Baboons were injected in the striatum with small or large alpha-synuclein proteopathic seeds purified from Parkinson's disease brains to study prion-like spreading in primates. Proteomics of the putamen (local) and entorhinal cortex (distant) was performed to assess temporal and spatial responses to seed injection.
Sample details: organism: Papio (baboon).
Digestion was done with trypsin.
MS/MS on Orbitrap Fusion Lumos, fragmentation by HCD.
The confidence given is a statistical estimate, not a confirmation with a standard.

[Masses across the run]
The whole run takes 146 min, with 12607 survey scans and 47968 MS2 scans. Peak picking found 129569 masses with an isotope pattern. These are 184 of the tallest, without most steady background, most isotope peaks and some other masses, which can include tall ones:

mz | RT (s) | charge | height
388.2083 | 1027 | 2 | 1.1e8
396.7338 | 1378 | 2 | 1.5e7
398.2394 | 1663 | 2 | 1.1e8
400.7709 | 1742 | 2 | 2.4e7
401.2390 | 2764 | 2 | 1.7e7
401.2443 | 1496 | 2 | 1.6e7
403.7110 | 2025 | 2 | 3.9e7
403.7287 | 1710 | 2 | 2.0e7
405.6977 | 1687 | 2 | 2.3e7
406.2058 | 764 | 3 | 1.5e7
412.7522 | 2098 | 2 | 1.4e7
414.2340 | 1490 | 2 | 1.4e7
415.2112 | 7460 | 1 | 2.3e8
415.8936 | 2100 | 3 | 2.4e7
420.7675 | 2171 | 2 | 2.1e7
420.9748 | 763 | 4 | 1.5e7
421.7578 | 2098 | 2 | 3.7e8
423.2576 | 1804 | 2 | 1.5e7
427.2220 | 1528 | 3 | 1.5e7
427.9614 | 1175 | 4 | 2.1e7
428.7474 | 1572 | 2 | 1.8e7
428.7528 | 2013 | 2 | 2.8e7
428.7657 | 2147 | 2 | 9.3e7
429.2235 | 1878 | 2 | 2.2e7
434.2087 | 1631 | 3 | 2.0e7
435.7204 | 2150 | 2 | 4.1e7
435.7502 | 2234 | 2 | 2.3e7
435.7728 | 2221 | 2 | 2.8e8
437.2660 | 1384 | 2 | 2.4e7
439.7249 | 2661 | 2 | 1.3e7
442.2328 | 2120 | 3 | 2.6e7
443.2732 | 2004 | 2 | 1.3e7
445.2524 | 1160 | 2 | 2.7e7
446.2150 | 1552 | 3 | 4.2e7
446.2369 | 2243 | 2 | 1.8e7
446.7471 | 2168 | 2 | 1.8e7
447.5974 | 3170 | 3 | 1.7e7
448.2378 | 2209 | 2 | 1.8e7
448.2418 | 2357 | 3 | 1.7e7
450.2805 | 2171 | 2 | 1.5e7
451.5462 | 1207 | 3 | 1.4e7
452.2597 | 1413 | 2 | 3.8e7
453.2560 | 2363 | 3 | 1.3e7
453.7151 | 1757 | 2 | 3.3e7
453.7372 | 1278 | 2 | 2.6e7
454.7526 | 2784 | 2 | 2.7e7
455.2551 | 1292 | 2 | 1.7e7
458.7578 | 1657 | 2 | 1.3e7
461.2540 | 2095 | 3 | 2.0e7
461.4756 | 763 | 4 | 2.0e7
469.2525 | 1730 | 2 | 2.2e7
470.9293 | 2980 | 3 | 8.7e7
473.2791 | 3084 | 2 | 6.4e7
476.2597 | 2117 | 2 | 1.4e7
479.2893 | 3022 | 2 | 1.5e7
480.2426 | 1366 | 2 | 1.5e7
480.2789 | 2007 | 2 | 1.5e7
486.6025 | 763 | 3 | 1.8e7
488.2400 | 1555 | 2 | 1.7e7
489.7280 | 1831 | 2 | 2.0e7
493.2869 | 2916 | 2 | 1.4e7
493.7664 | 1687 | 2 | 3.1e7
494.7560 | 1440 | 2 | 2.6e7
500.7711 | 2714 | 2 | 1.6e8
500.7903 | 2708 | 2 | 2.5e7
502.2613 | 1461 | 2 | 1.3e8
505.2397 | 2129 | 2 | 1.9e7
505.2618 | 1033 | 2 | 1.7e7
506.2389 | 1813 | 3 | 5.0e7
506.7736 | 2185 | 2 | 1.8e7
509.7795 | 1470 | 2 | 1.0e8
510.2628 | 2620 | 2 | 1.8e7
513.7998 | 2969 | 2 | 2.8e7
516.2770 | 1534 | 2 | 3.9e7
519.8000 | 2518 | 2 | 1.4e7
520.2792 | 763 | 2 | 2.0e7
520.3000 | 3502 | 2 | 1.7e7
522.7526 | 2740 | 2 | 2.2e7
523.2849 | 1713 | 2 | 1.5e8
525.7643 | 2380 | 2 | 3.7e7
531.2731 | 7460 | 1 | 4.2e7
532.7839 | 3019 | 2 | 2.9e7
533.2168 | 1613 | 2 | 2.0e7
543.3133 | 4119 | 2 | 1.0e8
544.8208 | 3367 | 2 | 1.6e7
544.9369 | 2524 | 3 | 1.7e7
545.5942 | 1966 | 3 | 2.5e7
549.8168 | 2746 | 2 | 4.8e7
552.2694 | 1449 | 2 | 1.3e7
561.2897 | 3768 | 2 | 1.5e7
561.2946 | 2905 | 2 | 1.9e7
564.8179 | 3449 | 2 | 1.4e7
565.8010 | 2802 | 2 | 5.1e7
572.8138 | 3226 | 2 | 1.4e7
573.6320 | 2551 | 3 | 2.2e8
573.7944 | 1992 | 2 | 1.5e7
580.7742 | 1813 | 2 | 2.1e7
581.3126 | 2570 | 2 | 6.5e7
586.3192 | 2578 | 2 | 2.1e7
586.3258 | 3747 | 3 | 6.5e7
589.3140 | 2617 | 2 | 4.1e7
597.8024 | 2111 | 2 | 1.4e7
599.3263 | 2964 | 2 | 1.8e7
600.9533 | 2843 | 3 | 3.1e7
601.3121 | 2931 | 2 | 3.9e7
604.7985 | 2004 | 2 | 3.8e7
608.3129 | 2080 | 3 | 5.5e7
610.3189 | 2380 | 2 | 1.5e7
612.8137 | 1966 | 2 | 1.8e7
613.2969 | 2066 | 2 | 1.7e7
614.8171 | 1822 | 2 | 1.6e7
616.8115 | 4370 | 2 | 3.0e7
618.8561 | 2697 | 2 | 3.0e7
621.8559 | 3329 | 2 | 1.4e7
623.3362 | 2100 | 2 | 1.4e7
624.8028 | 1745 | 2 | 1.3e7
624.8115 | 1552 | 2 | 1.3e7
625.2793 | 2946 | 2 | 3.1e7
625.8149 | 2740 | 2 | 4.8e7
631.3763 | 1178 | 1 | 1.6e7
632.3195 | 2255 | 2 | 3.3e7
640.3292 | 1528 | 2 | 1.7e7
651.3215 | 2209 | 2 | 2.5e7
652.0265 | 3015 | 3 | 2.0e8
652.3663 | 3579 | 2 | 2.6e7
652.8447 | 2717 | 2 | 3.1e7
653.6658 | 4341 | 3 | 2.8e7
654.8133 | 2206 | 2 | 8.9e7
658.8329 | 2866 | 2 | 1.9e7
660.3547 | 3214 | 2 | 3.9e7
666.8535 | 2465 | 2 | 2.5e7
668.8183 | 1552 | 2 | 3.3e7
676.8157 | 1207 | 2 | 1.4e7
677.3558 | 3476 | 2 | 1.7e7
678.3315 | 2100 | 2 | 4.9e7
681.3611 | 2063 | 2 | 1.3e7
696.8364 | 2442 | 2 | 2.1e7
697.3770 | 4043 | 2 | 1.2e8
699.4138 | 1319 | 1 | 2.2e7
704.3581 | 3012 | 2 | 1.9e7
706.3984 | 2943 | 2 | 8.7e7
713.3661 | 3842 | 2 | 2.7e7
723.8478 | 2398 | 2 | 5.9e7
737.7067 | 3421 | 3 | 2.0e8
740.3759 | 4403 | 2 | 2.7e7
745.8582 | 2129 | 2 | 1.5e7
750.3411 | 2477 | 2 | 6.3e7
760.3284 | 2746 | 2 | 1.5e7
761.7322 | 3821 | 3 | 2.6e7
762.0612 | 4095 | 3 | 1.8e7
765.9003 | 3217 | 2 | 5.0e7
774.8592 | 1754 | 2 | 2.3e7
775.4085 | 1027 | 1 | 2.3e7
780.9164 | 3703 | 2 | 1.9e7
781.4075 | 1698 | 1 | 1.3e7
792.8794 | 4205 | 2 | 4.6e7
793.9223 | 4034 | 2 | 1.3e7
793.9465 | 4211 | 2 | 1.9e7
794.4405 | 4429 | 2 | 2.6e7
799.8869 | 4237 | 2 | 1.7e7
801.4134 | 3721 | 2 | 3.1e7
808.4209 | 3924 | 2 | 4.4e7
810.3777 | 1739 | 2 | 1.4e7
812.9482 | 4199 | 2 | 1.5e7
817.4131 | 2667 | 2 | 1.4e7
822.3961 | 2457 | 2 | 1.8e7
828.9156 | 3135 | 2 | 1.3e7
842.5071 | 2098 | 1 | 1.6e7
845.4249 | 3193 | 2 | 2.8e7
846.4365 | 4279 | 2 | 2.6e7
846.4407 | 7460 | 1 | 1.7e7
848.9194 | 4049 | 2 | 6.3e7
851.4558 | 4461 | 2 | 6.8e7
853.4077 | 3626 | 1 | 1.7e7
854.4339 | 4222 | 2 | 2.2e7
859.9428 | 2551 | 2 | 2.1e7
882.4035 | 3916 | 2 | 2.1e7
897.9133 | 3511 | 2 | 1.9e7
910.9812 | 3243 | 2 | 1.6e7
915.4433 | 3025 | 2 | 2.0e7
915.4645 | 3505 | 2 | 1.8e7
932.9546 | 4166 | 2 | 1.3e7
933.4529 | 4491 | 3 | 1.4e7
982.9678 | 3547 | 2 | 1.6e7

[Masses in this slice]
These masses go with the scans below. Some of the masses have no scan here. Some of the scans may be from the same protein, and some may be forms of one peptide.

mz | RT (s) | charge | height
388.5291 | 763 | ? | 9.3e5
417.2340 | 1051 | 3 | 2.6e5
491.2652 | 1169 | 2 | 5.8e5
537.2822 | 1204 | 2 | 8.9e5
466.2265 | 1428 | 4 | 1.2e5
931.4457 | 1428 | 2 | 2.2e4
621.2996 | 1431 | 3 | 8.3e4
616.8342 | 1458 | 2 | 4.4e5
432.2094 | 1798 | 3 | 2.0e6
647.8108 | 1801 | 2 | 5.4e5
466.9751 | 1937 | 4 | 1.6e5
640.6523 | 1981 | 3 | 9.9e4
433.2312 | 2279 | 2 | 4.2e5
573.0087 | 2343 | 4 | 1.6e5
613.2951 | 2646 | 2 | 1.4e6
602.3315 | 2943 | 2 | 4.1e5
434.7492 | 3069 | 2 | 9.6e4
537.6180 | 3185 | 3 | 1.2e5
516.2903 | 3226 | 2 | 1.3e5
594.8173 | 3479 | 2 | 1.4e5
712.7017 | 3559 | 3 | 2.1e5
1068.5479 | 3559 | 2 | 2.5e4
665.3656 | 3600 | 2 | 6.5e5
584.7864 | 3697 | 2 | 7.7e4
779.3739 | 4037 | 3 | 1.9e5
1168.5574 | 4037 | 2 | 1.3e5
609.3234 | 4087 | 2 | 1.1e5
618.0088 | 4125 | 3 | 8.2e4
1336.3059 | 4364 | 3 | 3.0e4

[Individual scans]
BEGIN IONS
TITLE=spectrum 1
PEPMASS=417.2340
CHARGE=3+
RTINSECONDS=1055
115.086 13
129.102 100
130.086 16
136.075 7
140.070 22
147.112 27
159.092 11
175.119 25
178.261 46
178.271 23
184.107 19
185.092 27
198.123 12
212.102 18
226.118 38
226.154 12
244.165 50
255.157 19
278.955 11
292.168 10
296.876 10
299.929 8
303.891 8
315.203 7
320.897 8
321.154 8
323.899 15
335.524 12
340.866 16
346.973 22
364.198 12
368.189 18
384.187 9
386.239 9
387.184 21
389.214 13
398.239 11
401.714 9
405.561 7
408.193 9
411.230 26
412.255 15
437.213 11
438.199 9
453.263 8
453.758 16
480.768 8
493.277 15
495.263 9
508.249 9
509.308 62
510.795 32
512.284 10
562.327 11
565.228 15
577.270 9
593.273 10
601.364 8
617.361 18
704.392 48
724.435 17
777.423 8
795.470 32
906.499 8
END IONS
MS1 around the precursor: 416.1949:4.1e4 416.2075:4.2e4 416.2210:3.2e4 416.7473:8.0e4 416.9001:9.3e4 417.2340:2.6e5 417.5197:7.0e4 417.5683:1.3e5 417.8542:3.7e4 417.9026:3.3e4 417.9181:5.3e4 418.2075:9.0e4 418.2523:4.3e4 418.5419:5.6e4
Call: QTPQASKPPAPK
Estimated probability: 99%
Fragment assignments: y1-H2O at 129.102; y1-NH3 at 130.086; y1 at 147.112; b2-H2O at 212.102; y2-H2O at 226.154; y2 at 244.165; y5++ at 255.157; y3 at 315.203; y10+++ at 340.866; int. PQAS at 384.187; y8++ at 398.239; precursor-H2O+++ at 411.230; y4 at 412.255; b4-H2O at 437.213; b4-NH3 at 438.199; y9-H2O++ at 453.263; y9-NH3++ at 453.758; b5-H2O at 508.249; y5 at 509.308; y10++ at 510.795; int. PQASK at 512.284; y7 at 724.435; y8 at 795.470; y9-NH3 at 906.499

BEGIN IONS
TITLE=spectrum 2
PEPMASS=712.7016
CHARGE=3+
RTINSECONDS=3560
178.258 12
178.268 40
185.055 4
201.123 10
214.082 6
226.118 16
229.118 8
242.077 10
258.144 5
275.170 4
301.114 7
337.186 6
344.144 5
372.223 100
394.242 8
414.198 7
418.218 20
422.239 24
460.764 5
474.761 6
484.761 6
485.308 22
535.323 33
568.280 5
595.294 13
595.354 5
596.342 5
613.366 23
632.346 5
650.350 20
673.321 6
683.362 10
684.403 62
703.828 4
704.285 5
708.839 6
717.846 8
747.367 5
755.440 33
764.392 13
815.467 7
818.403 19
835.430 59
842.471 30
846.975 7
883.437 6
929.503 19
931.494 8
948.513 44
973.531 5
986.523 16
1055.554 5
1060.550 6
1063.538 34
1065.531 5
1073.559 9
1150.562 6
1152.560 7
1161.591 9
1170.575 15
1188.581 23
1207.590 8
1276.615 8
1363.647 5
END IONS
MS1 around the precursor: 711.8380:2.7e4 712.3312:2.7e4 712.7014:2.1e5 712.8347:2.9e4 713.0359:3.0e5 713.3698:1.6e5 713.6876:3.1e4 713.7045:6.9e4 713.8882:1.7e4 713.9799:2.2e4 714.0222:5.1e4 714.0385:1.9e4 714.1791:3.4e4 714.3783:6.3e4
Call: PGPGLLDNAIDSGSSAAQLPQK
Estimated probability: 99%
Fragment assignments: int. LD-CO at 201.123; int. PQ at 226.118; int. LD at 229.118; y2-NH3 at 258.144; y2 at 275.170; int. DNA at 301.114; y3 at 372.223; a5 at 394.242; int. LDNA at 414.198; b5 at 422.239; y10-H2O++ at 484.761; y4 at 485.308; b6 at 535.323; y5-NH3 at 596.342; y5 at 613.366; b7 at 650.350; y6 at 684.403; b8-NH3 at 747.367; y7 at 755.440; b8 at 764.392; b9-NH3 at 818.403; b9 at 835.430; y8 at 842.471; y9 at 929.503; b10-NH3 at 931.494; b10 at 948.513; y10 at 986.523; y11-H2O at 1055.554; b11 at 1063.538; y11 at 1073.559; b12 at 1150.562; y12-H2O at 1170.575; y12 at 1188.581; b13 at 1207.590; b14-H2O at 1276.615; b15-H2O at 1363.647

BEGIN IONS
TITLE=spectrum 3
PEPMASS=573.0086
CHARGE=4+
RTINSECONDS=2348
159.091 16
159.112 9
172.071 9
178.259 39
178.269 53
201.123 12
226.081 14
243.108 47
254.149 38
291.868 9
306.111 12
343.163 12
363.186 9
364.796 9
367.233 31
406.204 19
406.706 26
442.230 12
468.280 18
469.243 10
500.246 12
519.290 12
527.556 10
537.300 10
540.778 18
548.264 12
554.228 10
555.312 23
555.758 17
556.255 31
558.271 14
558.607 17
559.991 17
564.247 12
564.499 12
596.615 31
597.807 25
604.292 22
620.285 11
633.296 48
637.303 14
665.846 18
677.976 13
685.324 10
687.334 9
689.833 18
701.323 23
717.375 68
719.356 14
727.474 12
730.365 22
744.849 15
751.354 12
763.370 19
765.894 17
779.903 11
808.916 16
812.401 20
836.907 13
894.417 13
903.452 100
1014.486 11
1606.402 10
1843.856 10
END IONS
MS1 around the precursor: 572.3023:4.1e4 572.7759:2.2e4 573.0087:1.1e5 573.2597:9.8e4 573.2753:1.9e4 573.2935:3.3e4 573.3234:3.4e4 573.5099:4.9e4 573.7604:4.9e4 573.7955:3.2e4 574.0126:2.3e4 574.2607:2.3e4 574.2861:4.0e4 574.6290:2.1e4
Call: GNSDQDFFLHENSLHQEGSK
Estimated probability: 90%
Fragment assignments: b2 at 172.071; y6++ at 343.163; y9++ at 500.246; y5 at 548.264; y10-H2O++ at 555.758; y10-NH3++ at 556.255; y14+++ at 558.271; y14+++ M+1 at 558.607; y15+++ at 596.615; y11++ at 633.296; y6 at 685.324; y12++ at 689.833; y13++ at 763.370; y14++ at 836.907; y15++ at 894.417

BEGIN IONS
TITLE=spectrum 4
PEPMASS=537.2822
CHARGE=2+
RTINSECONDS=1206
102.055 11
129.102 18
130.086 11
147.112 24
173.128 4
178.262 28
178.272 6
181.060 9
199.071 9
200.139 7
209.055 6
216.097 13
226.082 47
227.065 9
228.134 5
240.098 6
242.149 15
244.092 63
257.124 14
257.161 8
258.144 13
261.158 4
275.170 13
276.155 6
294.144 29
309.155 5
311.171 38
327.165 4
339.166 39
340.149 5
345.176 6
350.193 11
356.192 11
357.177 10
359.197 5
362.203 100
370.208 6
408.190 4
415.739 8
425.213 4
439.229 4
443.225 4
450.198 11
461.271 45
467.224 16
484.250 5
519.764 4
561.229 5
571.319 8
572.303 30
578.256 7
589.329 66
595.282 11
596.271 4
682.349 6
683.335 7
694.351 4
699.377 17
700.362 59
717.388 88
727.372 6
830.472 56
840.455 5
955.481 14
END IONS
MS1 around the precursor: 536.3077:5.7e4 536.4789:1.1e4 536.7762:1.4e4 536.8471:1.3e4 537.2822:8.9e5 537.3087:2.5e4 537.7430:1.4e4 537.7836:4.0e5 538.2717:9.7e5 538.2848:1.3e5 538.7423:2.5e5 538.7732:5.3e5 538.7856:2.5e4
Call: ENIQQVSQK
Estimated probability: 99%
Fragment assignments: a1 at 102.055; y1-H2O at 129.102; y1-NH3 at 130.086; y1 at 147.112; int. NI-CO at 200.139; a2 at 216.097; b2-H2O at 226.082; b2-NH3 at 227.065; int. NI at 228.134; int. IQ at 242.149; b2 at 244.092; int. QQ at 257.124; y2-H2O at 257.161; y2-NH3 at 258.144; y2 at 275.170; b3-H2O at 339.166; b3-NH3 at 340.149; y3-NH3 at 345.176; y6-H2O++ at 350.193; int. NIQ at 356.192; b3 at 357.177; y6++ at 359.197; y3 at 362.203; int. IQQ at 370.208; y7++ at 415.739; int. QQVS at 443.225; y4 at 461.271; b4-H2O at 467.224; int. NIQQ at 484.250; y5-H2O at 571.319; y5-NH3 at 572.303; y5 at 589.329; b5-H2O at 595.282; b5-NH3 at 596.271; b6-H2O at 694.351; y6-H2O at 699.377; y6-NH3 at 700.362; y6 at 717.388; y7 at 830.472

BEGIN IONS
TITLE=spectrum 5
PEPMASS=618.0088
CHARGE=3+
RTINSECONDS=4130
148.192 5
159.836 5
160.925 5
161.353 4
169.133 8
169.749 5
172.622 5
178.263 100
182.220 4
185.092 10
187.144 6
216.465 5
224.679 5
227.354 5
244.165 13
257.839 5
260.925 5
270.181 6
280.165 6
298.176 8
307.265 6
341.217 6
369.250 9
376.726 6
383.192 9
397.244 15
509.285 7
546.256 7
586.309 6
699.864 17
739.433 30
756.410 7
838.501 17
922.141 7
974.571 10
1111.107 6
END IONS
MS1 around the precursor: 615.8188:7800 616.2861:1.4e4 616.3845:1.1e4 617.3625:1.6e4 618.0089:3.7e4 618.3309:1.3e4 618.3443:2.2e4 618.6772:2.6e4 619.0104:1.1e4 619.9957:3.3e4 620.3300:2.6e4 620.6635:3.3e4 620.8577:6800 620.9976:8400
Call: GLVAIPVSIFC[+57.0215]SVPHQK
Estimated probability: 90%
Fragment assignments: b3 at 270.181; b4 at 341.217; y4 at 509.285; y12++ at 699.864; y13++ at 756.410

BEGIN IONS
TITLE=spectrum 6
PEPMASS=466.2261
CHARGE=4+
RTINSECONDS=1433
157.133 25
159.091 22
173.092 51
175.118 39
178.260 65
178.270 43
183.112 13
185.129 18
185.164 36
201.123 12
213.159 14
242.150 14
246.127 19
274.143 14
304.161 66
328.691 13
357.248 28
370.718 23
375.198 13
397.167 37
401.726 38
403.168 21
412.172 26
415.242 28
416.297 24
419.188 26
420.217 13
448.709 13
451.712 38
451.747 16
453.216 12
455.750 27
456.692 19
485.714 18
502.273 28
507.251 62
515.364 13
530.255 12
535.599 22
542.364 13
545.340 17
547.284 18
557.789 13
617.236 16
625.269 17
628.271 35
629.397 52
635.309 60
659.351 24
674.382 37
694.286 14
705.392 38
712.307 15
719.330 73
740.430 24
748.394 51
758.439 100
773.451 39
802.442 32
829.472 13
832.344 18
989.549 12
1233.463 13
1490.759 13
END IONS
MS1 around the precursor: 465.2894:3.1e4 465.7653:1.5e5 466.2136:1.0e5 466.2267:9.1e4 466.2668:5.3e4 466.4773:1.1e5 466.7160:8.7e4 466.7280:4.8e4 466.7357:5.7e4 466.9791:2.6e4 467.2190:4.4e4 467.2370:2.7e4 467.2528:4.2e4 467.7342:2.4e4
Call: EQNRDSETEVEELRK
Estimated probability: 90%
Fragment assignments: y5-H2O++ at 328.691; y3 at 416.297; y7++ at 451.747; y8++ at 502.273; y13+++ at 535.599; y4 at 545.340; y9-H2O++ at 557.789; b5-H2O at 625.269; y5 at 674.382; b6-H2O at 712.307; y6 at 773.451
Apparently also in the isolation window: ALLQSSASR (2+), giving y1 at 175.118; b2 at 185.129; y4 at 420.217; y5 at 507.251; y6 at 635.309; y7 at 748.394

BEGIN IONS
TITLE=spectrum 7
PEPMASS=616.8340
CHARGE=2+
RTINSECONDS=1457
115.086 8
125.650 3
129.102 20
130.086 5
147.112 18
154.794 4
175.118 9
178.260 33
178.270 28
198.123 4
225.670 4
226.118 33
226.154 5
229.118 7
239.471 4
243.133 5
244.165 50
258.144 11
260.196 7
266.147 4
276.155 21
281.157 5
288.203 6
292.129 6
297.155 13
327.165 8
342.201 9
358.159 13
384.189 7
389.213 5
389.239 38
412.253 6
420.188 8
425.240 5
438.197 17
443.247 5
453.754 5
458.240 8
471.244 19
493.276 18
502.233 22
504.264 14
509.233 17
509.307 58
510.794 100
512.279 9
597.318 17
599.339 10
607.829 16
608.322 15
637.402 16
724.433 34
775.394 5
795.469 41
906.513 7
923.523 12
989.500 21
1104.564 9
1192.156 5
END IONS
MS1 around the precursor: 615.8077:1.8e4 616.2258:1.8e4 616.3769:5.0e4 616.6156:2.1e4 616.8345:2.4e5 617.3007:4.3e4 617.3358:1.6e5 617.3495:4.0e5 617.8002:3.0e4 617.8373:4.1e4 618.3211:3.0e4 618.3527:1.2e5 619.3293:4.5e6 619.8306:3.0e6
Compared with scan 1, this peptide measures about 17.03 Da lighter. Recurring here: scan 1's y1, y2, y4, y5, y7, y8 and y10++.
Call: [-17.0265]-QTPQASKPPAPK
Estimated probability: 99%
Fragment assignments: y1-H2O at 129.102; y1-NH3 at 130.086; y1 at 147.112; int. PQ-CO at 198.123; int. PQ at 226.118; y2-H2O at 226.154; y2 at 244.165; int. PPA at 266.147; b3-H2O at 292.129; int. PQA at 297.155; int. TPQ at 327.165; int. PQAS at 384.189; y4 at 412.253; b4-H2O at 420.188; b4 at 438.197; y9-NH3++ at 453.754; b5 at 509.233; y5 at 509.307; y10++ at 510.794; int. PQASK at 512.279; precursor-H2O++ at 607.829; precursor-NH3++ at 608.322; y6 at 637.402; y7 at 724.433; y8 at 795.469; y9 at 923.523; b10 at 989.500

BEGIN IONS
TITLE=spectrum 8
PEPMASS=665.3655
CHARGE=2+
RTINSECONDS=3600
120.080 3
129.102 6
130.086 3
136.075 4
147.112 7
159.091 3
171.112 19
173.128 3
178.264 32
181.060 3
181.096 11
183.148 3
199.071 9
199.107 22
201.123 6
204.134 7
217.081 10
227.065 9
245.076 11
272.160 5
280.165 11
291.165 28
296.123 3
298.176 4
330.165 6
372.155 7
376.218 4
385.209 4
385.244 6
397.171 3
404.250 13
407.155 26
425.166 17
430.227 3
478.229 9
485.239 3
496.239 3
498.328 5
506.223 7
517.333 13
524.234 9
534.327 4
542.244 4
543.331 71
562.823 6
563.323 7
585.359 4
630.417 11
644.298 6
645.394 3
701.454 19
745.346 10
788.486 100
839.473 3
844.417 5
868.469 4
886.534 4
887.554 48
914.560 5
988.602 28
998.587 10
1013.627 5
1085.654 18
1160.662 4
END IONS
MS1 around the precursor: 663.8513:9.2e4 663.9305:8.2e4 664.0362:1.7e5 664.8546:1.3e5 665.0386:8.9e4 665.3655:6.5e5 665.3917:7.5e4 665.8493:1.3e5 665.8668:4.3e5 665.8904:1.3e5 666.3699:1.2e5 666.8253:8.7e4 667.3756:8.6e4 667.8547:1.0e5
Call: EDPTVSALLISGK
Estimated probability: 99%
Fragment assignments: y1-H2O at 129.102; y1-NH3 at 130.086; y1 at 147.112; int. PT-CO at 171.112; int. TV-CO at 173.128; int. PT-H2O at 181.096; int. PT at 199.107; int. TV at 201.123; y2 at 204.134; a2 at 217.081; b2-H2O at 227.065; b2 at 245.076; int. SAL at 272.160; int. PTV-H2O at 280.165; y3 at 291.165; int. PTV at 298.176; int. PTVS at 385.209; int. SALL at 385.244; y4 at 404.250; b4-H2O at 425.166; y5 at 517.333; b5-H2O at 524.234; y11-H2O++ at 534.327; b5 at 542.244; y11++ at 543.331; y6 at 630.417; y7 at 701.454; y8 at 788.486; y9 at 887.554; y10 at 988.602; y11 at 1085.654

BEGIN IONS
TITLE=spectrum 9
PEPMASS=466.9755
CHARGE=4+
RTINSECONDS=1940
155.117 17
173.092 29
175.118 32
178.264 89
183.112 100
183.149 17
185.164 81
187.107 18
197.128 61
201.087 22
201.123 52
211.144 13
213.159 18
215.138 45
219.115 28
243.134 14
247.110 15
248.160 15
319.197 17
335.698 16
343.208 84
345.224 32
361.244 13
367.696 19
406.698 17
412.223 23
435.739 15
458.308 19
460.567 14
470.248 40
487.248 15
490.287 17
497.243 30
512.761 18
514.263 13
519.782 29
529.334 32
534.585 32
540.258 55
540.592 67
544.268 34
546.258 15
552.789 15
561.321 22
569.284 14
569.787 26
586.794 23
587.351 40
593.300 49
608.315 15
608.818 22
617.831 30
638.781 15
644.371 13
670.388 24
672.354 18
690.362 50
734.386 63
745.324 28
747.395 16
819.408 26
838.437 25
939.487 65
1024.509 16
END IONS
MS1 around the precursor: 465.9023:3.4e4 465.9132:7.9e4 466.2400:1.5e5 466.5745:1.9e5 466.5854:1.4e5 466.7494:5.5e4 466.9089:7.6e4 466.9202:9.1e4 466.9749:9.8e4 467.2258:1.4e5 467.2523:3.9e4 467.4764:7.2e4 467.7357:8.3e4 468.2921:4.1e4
Call: EVEEYKNFRPDDPAR
Estimated probability: 99%
Fragment assignments: y1 at 175.118; a2 at 201.123; y3 at 343.208; y8++ at 487.248; b13+++ at 540.592; y9++ at 544.268; y13+++ at 546.258; y10++ at 608.315; y10++ M+1 at 608.818
Apparently also in the isolation window: VIM[+15.9949]VTGDHPITAK (3+), giving b2 at 213.159; y3 at 319.197; y5 at 529.334; y8 at 838.437; y9 at 939.487

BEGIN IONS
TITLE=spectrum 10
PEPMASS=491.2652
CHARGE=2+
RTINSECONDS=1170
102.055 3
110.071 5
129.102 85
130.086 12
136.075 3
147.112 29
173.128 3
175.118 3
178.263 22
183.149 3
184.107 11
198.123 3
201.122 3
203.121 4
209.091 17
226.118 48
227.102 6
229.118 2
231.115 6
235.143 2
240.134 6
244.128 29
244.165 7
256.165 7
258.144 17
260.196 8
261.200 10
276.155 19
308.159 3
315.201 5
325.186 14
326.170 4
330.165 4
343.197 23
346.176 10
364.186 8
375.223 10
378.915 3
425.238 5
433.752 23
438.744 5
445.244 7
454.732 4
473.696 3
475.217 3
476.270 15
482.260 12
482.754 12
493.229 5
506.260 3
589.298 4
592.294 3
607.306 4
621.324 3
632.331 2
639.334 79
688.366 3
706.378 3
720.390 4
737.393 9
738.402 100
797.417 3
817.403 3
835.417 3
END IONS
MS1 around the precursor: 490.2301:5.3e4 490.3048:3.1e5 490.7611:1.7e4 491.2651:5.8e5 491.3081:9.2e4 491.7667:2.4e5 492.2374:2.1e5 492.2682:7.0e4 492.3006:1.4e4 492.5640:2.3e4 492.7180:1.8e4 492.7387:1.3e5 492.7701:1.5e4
Call: DKVYTVEK
Estimated probability: 99%
Fragment assignments: E immonium at 102.055; y1-H2O at 129.102; y1-NH3 at 130.086; Y immonium at 136.075; y1 at 147.112; int. TV-CO at 173.128; int. TV at 201.122; b2-H2O at 226.118; b2-NH3 at 227.102; int. VE at 229.118; b2 at 244.128; y2-H2O at 258.144; y2 at 276.155; a3 at 315.201; b3-H2O at 325.186; b3-NH3 at 326.170; int. TVE at 330.165; b3 at 343.197; int. VYT-H2O at 346.176; int. VYT at 364.186; y3 at 375.223; y7-NH3++ at 425.238; y7++ at 433.752; y4 at 476.270; precursor-H2O++ at 482.260; precursor-NH3++ at 482.754; int. YTVE at 493.229; b4 at 506.260; b5-H2O at 589.298; b5 at 607.306; y5-H2O at 621.324; y5 at 639.334; b6-H2O at 688.366; b6 at 706.378; y6-H2O at 720.390; y6 at 738.402; b7-H2O at 817.403; b7 at 835.417

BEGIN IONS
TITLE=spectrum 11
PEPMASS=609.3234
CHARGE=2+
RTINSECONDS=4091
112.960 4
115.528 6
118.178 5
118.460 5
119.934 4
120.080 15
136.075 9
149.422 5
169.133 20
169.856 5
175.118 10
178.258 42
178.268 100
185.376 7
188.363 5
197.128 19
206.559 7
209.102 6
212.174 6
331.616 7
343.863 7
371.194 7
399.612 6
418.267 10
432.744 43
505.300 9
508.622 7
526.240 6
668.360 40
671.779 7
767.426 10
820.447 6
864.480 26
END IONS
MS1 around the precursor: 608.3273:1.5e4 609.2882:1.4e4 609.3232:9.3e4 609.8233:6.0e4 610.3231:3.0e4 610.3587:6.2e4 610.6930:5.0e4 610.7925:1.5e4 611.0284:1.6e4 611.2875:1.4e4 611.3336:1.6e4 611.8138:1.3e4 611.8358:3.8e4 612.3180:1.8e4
Call: [-17.0265]-QLEPVYSSLAK
Estimated probability: 99%
Fragment assignments: Y immonium at 136.075; a2 at 197.128; y4 at 418.267; y8++ at 432.744; y5 at 505.300; y6 at 668.360; y7 at 767.426; y8 at 864.480

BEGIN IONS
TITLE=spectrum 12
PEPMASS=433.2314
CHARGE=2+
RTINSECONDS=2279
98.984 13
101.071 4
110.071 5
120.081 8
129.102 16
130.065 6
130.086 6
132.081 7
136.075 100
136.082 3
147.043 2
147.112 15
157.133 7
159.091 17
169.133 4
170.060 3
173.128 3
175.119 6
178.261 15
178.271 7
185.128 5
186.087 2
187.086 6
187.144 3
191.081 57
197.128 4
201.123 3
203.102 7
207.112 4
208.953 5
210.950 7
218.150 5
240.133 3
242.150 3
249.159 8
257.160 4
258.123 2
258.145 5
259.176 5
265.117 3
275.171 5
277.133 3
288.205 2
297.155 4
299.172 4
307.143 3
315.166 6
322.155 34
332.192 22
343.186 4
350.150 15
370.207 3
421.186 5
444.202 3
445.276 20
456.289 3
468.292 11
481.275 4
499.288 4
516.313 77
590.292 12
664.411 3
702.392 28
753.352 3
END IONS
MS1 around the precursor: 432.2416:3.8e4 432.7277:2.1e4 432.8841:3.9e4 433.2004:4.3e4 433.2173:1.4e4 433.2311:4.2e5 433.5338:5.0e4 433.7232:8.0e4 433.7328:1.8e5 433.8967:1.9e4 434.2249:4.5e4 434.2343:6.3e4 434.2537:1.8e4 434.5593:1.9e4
Call: YWALGQK
Estimated probability: 99%
Fragment assignments: Q immonium at 101.071; y1-H2O at 129.102; y1-NH3 at 130.086; Y immonium at 136.075; y1 at 147.112; int. AL-CO at 157.133; W immonium at 159.091; int. AL at 185.128; int. GQ at 186.087; int. ALG at 242.150; y2-H2O at 257.160; int. WA at 258.123; y2-NH3 at 258.145; y2 at 275.171; int. LGQ at 299.172; y3-NH3 at 315.166; a2 at 322.155; y3 at 332.192; y6-NH3++ at 343.186; b2 at 350.150; int. ALGQ at 370.207; b3 at 421.186; y4 at 445.276; y5-NH3 at 499.288; y5 at 516.313; y6 at 702.392

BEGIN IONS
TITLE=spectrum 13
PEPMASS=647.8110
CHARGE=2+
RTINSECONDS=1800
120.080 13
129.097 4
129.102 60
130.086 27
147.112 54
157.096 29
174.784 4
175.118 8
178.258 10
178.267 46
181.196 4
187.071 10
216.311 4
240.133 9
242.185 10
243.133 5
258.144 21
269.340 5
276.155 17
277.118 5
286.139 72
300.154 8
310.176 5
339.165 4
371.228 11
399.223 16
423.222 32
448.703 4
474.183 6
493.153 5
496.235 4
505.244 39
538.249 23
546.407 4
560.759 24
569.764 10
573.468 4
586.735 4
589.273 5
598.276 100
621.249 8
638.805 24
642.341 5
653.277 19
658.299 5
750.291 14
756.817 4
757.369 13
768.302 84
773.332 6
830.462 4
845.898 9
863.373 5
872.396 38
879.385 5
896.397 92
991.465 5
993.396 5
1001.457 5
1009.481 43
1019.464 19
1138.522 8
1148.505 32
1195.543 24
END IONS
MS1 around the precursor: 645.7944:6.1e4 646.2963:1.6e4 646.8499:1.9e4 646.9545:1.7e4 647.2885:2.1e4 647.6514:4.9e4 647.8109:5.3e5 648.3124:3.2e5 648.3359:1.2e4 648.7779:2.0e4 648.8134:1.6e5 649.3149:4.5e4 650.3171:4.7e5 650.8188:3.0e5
Call: VGELKDDDFEK
Estimated probability: 99%
Fragment assignments: F immonium at 120.080; a2 at 129.102; y1-NH3 at 130.086; y1 at 147.112; b2 at 157.096; int. GE at 187.071; int. LK at 242.185; int. EL at 243.133; a3 at 258.144; y2 at 276.155; int. FE at 277.118; b3 at 286.139; int. GEL at 300.154; a4 at 371.228; b4 at 399.223; y3 at 423.222; y7++ at 448.703; int. KDDD at 474.183; int. DDDF at 493.153; y8-H2O++ at 496.235; y8++ at 505.244; y4 at 538.249; y9-H2O++ at 560.759; y9++ at 569.764; y10-H2O++ at 589.273; y10++ at 598.276; precursor-H2O++ at 638.805; b6 at 642.341; y5 at 653.277; y6-H2O at 750.291; b7 at 757.369; y6 at 768.302; b8 at 872.396; y7 at 896.397; y8-H2O at 991.465; b9-H2O at 1001.457; y8 at 1009.481; b9 at 1019.464; y9 at 1138.522; b10 at 1148.505; y10 at 1195.543

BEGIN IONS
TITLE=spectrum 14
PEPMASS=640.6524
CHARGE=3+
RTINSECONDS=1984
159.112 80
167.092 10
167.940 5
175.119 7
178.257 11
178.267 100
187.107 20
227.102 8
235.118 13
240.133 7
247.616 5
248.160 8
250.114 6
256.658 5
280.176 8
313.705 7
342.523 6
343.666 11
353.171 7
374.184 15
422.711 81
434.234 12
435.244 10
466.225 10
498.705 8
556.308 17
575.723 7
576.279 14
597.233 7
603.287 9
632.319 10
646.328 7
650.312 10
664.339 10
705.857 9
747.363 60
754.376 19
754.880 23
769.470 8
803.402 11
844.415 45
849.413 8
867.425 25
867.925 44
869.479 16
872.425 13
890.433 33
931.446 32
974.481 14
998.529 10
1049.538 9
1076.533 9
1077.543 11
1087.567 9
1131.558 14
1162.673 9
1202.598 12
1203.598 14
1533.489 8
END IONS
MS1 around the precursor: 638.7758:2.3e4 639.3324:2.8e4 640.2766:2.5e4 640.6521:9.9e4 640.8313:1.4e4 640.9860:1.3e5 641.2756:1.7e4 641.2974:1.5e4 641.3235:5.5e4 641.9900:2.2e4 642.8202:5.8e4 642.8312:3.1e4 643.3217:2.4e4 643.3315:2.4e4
Call: SVPEPHAATVSPPTDGTTR
Estimated probability: 99%
Fragment assignments: a2 at 159.112; y1 at 175.119; b2 at 187.107; int. PE at 227.102; int. PH at 235.118; y7++ at 374.184; y8++ at 422.711; y4 at 434.234; y9++ at 466.225; int. PEPHAA at 603.287; y6 at 650.312; y14++ at 705.857; y7 at 747.363; y15++ at 754.376; y15++ M+1 at 754.880; y8 at 844.415; y17++ at 867.425; y17++ M+1 at 867.925; b9-H2O at 872.425; b9 at 890.433; y9 at 931.446; b11 at 1076.533; b11 M+1 at 1077.543; y11 at 1131.558; y12 at 1202.598; y12 M+1 at 1203.598

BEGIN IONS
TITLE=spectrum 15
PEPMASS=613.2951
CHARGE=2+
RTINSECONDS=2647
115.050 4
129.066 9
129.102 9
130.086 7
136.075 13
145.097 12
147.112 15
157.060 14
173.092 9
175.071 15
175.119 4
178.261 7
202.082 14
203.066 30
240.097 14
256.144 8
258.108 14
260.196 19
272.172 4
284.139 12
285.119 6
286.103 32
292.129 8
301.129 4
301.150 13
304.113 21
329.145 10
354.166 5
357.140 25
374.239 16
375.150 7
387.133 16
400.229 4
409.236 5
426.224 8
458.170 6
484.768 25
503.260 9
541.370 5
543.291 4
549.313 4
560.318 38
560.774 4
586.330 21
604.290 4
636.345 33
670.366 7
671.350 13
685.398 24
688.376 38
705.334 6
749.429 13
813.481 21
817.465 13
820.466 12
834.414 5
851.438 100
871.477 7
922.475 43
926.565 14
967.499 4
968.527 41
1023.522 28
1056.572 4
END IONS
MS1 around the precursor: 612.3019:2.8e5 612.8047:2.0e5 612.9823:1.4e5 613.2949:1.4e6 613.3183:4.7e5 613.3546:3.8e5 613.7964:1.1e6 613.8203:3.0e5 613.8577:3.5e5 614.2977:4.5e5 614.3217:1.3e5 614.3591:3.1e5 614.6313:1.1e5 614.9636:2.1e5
Call: SDTAYQWNLK
Estimated probability: 99%
Fragment assignments: y1-H2O at 129.102; y1-NH3 at 130.086; Y immonium at 136.075; int. TA-CO at 145.097; y1 at 147.112; int. TA at 173.092; a2 at 175.071; b2 at 203.066; y2 at 260.196; b3-H2O at 286.103; int. YQ at 292.129; int. WN at 301.129; b3 at 304.113; b4-H2O at 357.140; y3 at 374.239; b4 at 375.150; y6++ at 426.224; y8-H2O++ at 503.260; y4-NH3 at 543.291; y4 at 560.318; y9-H2O++ at 560.774; precursor-H2O++ at 604.290; y5-NH3 at 671.350; y5 at 688.376; y6-NH3 at 834.414; y6 at 851.438; y7 at 922.475; y8 at 1023.522
Apparently also in the isolation window: EQPWVSVQPR (2+), giving y1 at 175.119; b2 at 258.108; y2 at 272.172; y3 at 400.229; y5 at 586.330; y6 at 685.398; y7 at 871.477; y8 at 968.527

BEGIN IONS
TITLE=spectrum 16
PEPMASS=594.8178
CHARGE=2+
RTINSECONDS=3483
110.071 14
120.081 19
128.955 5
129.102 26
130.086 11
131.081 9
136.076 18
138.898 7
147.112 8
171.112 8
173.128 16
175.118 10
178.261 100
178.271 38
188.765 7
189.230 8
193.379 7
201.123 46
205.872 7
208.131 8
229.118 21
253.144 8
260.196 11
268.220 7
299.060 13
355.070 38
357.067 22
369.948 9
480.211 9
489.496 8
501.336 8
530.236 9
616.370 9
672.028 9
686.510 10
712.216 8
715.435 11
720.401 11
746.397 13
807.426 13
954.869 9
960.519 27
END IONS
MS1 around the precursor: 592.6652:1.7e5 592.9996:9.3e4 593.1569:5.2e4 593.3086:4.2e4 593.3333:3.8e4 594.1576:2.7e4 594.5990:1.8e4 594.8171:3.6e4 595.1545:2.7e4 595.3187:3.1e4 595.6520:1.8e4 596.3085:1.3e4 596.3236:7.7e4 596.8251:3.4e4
Call: VENMVDQLLK
Estimated probability: 99%
Fragment assignments: y1-H2O at 129.102; y1-NH3 at 130.086; y1 at 147.112; a2 at 201.123; b2 at 229.118; y2 at 260.196; y4 at 501.336; y5 at 616.370; y6 at 715.435; y8 at 960.519

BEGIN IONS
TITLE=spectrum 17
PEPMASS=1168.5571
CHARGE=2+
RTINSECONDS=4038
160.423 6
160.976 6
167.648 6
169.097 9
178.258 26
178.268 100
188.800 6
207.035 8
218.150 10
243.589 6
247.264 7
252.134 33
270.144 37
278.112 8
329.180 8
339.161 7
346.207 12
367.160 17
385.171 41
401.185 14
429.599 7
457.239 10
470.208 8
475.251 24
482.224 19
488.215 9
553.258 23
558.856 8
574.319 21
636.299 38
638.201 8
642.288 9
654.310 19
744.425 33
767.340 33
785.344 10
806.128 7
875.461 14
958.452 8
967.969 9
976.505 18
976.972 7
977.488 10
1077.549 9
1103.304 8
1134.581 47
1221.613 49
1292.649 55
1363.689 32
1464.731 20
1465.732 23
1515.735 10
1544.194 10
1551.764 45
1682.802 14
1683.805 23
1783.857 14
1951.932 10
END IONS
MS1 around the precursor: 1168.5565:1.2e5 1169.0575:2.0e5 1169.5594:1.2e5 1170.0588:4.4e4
Call: [-17.0265]-QTTAPATMSTAASGTTMGLVEQAK
Estimated probability: 99%
Fragment assignments: int. AP at 169.097; y2 at 218.150; int. TAP-H2O at 252.134; int. TAP at 270.144; y3-NH3 at 329.180; y3 at 346.207; b4-H2O at 367.160; b4 at 385.171; int. PATM at 401.185; y4-H2O at 457.239; y4 at 475.251; b5 at 482.224; int. PATMS at 488.215; b6 at 553.258; y5 at 574.319; b7-H2O at 636.299; b7 at 654.310; y7 at 744.425; b8-H2O at 767.340; b8 at 785.344; y8 at 875.461; y20-NH3++ at 967.969; y9 at 976.505; y10 at 1077.549; y11 at 1134.581; y12 at 1221.613; y13 at 1292.649; y14 at 1363.689; y15 at 1464.731; y15 M+1 at 1465.732; y16 at 1551.764; y17 at 1682.802; y17 M+1 at 1683.805; y18 at 1783.857; y20 at 1951.932

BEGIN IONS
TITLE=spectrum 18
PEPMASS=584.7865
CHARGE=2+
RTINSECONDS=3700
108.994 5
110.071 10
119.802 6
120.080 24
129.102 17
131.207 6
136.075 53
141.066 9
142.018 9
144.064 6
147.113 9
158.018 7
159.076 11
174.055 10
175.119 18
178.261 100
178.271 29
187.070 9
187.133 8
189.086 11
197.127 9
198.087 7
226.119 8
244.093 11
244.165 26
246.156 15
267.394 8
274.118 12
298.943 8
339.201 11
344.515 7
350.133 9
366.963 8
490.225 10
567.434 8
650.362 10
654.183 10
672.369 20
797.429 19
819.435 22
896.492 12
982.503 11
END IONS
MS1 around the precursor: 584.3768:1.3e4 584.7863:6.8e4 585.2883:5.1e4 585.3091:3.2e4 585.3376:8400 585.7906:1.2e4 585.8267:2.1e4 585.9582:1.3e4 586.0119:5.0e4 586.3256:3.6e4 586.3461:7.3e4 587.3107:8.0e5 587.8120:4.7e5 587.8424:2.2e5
Call: GEYFWLEPK
Estimated probability: 99%
Fragment assignments: F immonium at 120.080; y1-H2O at 129.102; Y immonium at 136.075; y1 at 147.113; a2 at 159.076; b2 at 187.070; y2 at 244.165; b3 at 350.133; y5 at 672.369; y6 at 819.435; y7 at 982.503

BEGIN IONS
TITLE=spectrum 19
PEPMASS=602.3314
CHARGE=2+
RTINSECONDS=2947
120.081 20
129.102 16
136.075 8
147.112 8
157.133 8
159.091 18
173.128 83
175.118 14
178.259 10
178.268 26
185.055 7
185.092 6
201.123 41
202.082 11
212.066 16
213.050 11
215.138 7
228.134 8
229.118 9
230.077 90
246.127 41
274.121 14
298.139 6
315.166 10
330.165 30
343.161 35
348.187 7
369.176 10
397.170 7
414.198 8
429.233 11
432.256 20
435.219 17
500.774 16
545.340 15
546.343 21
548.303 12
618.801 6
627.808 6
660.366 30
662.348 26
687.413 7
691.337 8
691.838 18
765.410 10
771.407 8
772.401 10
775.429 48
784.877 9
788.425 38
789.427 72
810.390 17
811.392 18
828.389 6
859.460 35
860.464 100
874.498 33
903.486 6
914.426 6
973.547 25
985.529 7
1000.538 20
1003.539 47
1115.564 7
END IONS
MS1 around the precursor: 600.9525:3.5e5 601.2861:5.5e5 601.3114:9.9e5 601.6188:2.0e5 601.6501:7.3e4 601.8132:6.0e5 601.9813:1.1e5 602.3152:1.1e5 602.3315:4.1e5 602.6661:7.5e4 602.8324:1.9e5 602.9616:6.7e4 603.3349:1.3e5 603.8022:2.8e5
Call: SLEVLNLSSNK
Estimated probability: 99%
Fragment assignments: y1-H2O at 129.102; y1 at 147.112; a2 at 173.128; b2 at 201.123; int. NLS at 315.166; b3 at 330.165; y3 at 348.187; b4 at 429.233; y4 at 435.219; y5 at 548.303; y6 at 662.348; y7 at 775.429; y8 at 874.498; y9-H2O at 985.529; y9 at 1003.539
Apparently also in the isolation window: DNLAQDLGTVR (2+), giving y1 at 175.118; b2 at 230.077; b3 at 343.161; b4 at 414.198; y4 at 432.256; y5 at 545.340; y6 at 660.366; y7 at 788.425; y8 at 859.460

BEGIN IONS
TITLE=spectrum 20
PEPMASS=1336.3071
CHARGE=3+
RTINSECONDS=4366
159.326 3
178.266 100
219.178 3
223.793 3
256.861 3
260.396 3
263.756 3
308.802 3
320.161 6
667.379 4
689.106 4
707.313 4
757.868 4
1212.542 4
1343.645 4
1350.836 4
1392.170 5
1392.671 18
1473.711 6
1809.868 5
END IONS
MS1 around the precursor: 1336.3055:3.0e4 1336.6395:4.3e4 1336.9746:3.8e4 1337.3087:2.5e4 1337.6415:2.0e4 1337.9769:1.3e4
Call: VYGAPETELTYPTNIVAAPLAEEEHVSSATSITEC[+71.0371]DK
Estimated probability: 35%
Fragment assignments: b3 at 320.161; y11 at 1212.542; y25++ at 1343.645; y26++ at 1392.170; y27++ at 1473.711

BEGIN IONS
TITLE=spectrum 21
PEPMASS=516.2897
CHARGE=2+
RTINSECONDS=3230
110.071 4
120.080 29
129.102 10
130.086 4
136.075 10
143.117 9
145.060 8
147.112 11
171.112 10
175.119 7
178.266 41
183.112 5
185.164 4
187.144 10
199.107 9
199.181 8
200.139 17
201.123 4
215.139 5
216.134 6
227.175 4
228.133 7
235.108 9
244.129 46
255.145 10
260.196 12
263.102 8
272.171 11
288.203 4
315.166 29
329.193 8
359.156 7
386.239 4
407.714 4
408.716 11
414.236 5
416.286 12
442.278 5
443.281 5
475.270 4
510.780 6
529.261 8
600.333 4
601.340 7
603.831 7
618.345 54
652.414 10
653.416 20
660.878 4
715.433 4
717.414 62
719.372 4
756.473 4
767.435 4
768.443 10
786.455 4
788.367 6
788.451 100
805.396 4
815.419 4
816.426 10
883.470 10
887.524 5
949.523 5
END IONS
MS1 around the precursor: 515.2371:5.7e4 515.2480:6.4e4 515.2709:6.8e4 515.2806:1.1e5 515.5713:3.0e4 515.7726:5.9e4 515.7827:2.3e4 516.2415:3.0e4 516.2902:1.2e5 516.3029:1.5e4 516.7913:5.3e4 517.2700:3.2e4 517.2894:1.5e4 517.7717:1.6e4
Call: SGVAVSDGVIK
Estimated probability: 99%
Fragment assignments: y1-H2O at 129.102; y1-NH3 at 130.086; int. VA-CO at 143.117; b2 at 145.060; y1 at 147.112; int. VA at 171.112; a3 at 216.134; int. GVA at 228.133; b3 at 244.129; y2 at 260.196; b4 at 315.166; int. VSDG at 359.156; a5 at 386.239; b5 at 414.236; y4 at 416.286; y6-H2O at 600.333; y6 at 618.345; y7 at 717.414; y8 at 788.451; y9 at 887.524

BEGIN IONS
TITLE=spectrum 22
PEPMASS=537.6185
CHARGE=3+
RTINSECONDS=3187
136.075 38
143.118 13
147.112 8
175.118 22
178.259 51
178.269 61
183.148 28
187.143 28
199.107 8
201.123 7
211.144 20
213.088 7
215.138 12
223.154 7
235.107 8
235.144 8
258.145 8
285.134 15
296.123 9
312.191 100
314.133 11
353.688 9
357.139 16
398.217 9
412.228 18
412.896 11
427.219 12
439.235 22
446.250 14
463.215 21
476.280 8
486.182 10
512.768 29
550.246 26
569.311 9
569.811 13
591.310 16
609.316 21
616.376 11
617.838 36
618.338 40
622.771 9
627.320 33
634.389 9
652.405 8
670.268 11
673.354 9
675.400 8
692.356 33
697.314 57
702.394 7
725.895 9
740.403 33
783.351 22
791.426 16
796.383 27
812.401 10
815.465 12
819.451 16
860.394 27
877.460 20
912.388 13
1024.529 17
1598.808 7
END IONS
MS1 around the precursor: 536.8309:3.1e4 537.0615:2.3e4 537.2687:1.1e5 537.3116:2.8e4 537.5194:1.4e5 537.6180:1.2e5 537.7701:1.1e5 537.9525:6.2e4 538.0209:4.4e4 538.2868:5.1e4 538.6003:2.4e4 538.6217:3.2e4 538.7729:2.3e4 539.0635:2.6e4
Call: EKPLALYVFSSNDK
Estimated probability: 99%
Fragment assignments: Y immonium at 136.075; y1 at 147.112; b2 at 258.145; y4 at 463.215; y5 at 550.246; b11++ at 618.338; b6-H2O at 634.389; b6 at 652.405; y6 at 697.314; y7 at 796.383; b7 at 815.465
Apparently also in the isolation window: LPTDPSGDEPIFHISHIDR (4+), giving y1 at 175.118; b2 at 211.144; b3 at 312.191; b4 at 427.219; y5 at 627.320; y6 at 740.403; b8 at 783.351; y7 at 877.460; b9 at 912.388; y8 at 1024.529

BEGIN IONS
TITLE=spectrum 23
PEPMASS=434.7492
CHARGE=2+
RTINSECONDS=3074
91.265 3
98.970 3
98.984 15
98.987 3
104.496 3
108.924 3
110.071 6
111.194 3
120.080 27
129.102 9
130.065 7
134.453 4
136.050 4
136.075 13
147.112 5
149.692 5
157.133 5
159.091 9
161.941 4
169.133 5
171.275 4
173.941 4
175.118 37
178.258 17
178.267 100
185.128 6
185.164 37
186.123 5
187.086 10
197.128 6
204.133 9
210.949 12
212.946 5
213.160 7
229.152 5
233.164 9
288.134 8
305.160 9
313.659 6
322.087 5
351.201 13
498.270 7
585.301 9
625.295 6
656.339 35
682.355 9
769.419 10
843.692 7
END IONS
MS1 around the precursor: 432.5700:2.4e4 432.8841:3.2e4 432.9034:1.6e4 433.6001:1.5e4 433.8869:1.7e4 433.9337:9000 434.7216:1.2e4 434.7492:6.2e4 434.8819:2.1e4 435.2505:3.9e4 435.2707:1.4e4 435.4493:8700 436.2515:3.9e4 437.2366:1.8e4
Call: VLASFFGK
Estimated probability: 99%
Fragment assignments: F immonium at 120.080; y1-H2O at 129.102; y1 at 147.112; a2 at 185.164; y2-H2O at 186.123; y2 at 204.133; b2 at 213.160; y3 at 351.201; y4 at 498.270; y5 at 585.301; y6 at 656.339; y7 at 769.419

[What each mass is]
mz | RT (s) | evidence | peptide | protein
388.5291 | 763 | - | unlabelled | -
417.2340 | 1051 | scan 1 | QTPQASKPPAPK | OXR1
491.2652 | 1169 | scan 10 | DKVYTVEK | Phosphoglucomutase-1 (A0A2I3N9B2)
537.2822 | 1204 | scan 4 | ENIQQVSQK | OXR1
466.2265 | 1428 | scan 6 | EQNRDSETEVEELRK | OXR1
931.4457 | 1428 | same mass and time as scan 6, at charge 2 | EQNRDSETEVEELRK | OXR1
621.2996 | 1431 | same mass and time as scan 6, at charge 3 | EQNRDSETEVEELRK | OXR1
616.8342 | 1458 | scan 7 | [-17.0265]-QTPQASKPPAPK | OXR1
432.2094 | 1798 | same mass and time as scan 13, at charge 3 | VGELKDDDFEK | MAP2K1
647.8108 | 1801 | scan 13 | VGELKDDDFEK | MAP2K1
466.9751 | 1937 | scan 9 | EVEEYKNFRPDDPAR | DNM1
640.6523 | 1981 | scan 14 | SVPEPHAATVSPPTDGTTR | MAP1A
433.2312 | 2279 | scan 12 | YWALGQK | MAP1A
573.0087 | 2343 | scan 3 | GNSDQDFFLHENSLHQEGSK | OXR1
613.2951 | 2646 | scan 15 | SDTAYQWNLK | OMG
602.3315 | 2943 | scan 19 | SLEVLNLSSNK | OMG
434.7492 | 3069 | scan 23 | VLASFFGK | KYAT1
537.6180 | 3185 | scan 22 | EKPLALYVFSSNDK | ALDH3A1
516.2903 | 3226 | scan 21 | SGVAVSDGVIK | Cofilin 1 (A0A096P5B3)
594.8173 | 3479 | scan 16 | VENMVDQLLK | IARS1
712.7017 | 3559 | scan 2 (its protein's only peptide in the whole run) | PGPGLLDNAIDSGSSAAQLPQK | SDC3 (rests on one peptide)
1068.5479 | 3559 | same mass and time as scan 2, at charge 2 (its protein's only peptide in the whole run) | PGPGLLDNAIDSGSSAAQLPQK | SDC3 (rests on one peptide)
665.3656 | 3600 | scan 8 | EDPTVSALLISGK | Glutathione S-transferase omega (A0A096P6I7)
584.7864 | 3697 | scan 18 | GEYFWLEPK | SLC7A8
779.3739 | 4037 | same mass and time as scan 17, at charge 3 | [-17.0265]-QTTAPATMSTAASGTTMGLVEQAK | CAMK2B
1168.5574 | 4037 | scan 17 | [-17.0265]-QTTAPATMSTAASGTTMGLVEQAK | CAMK2B
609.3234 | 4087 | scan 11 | [-17.0265]-QLEPVYSSLAK | PDIA4
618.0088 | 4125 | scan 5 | GLVAIPVSIFC[+57.0215]SVPHQK | KYAT1
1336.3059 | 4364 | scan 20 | VYGAPETELTYPTNIVAAPLAEEEHVSSATSITEC[+71.0371]DK (only a guess) | MAP1A, if the peptide is right

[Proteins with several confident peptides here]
- Scans 1, 3, 4, 6 and 7: 4 peptides of Oxidation resistance protein 1 (OXR1, A0A2I3N8P9, Papio anubis). These scans cover residues 32-43, 446-465, 490-504 and 519-527 of its 873 residues.
- Scans 5 and 23: 2 peptides of Kynurenine--oxoglutarate transaminase 1 (KYAT1, A0A096P0I6, Papio anubis). These scans cover residues 168-175 and 468-484 of its 515 residues.
- Scans 12 and 14: 2 peptides of Microtubule-associated protein 1A (Predicted) (MAP1A, A9X1B4, Papio anubis). These scans cover residues 1254-1272 and 1570-1576 of its 2818 residues. Scan 20 may belong here too.
- Scans 15 and 19: 2 peptides of Oligodendrocyte-myelin glycoprotein (OMG, A0A096N4E2, Papio anubis). These scans cover residues 117-126 and 147-157 of its 440 residues.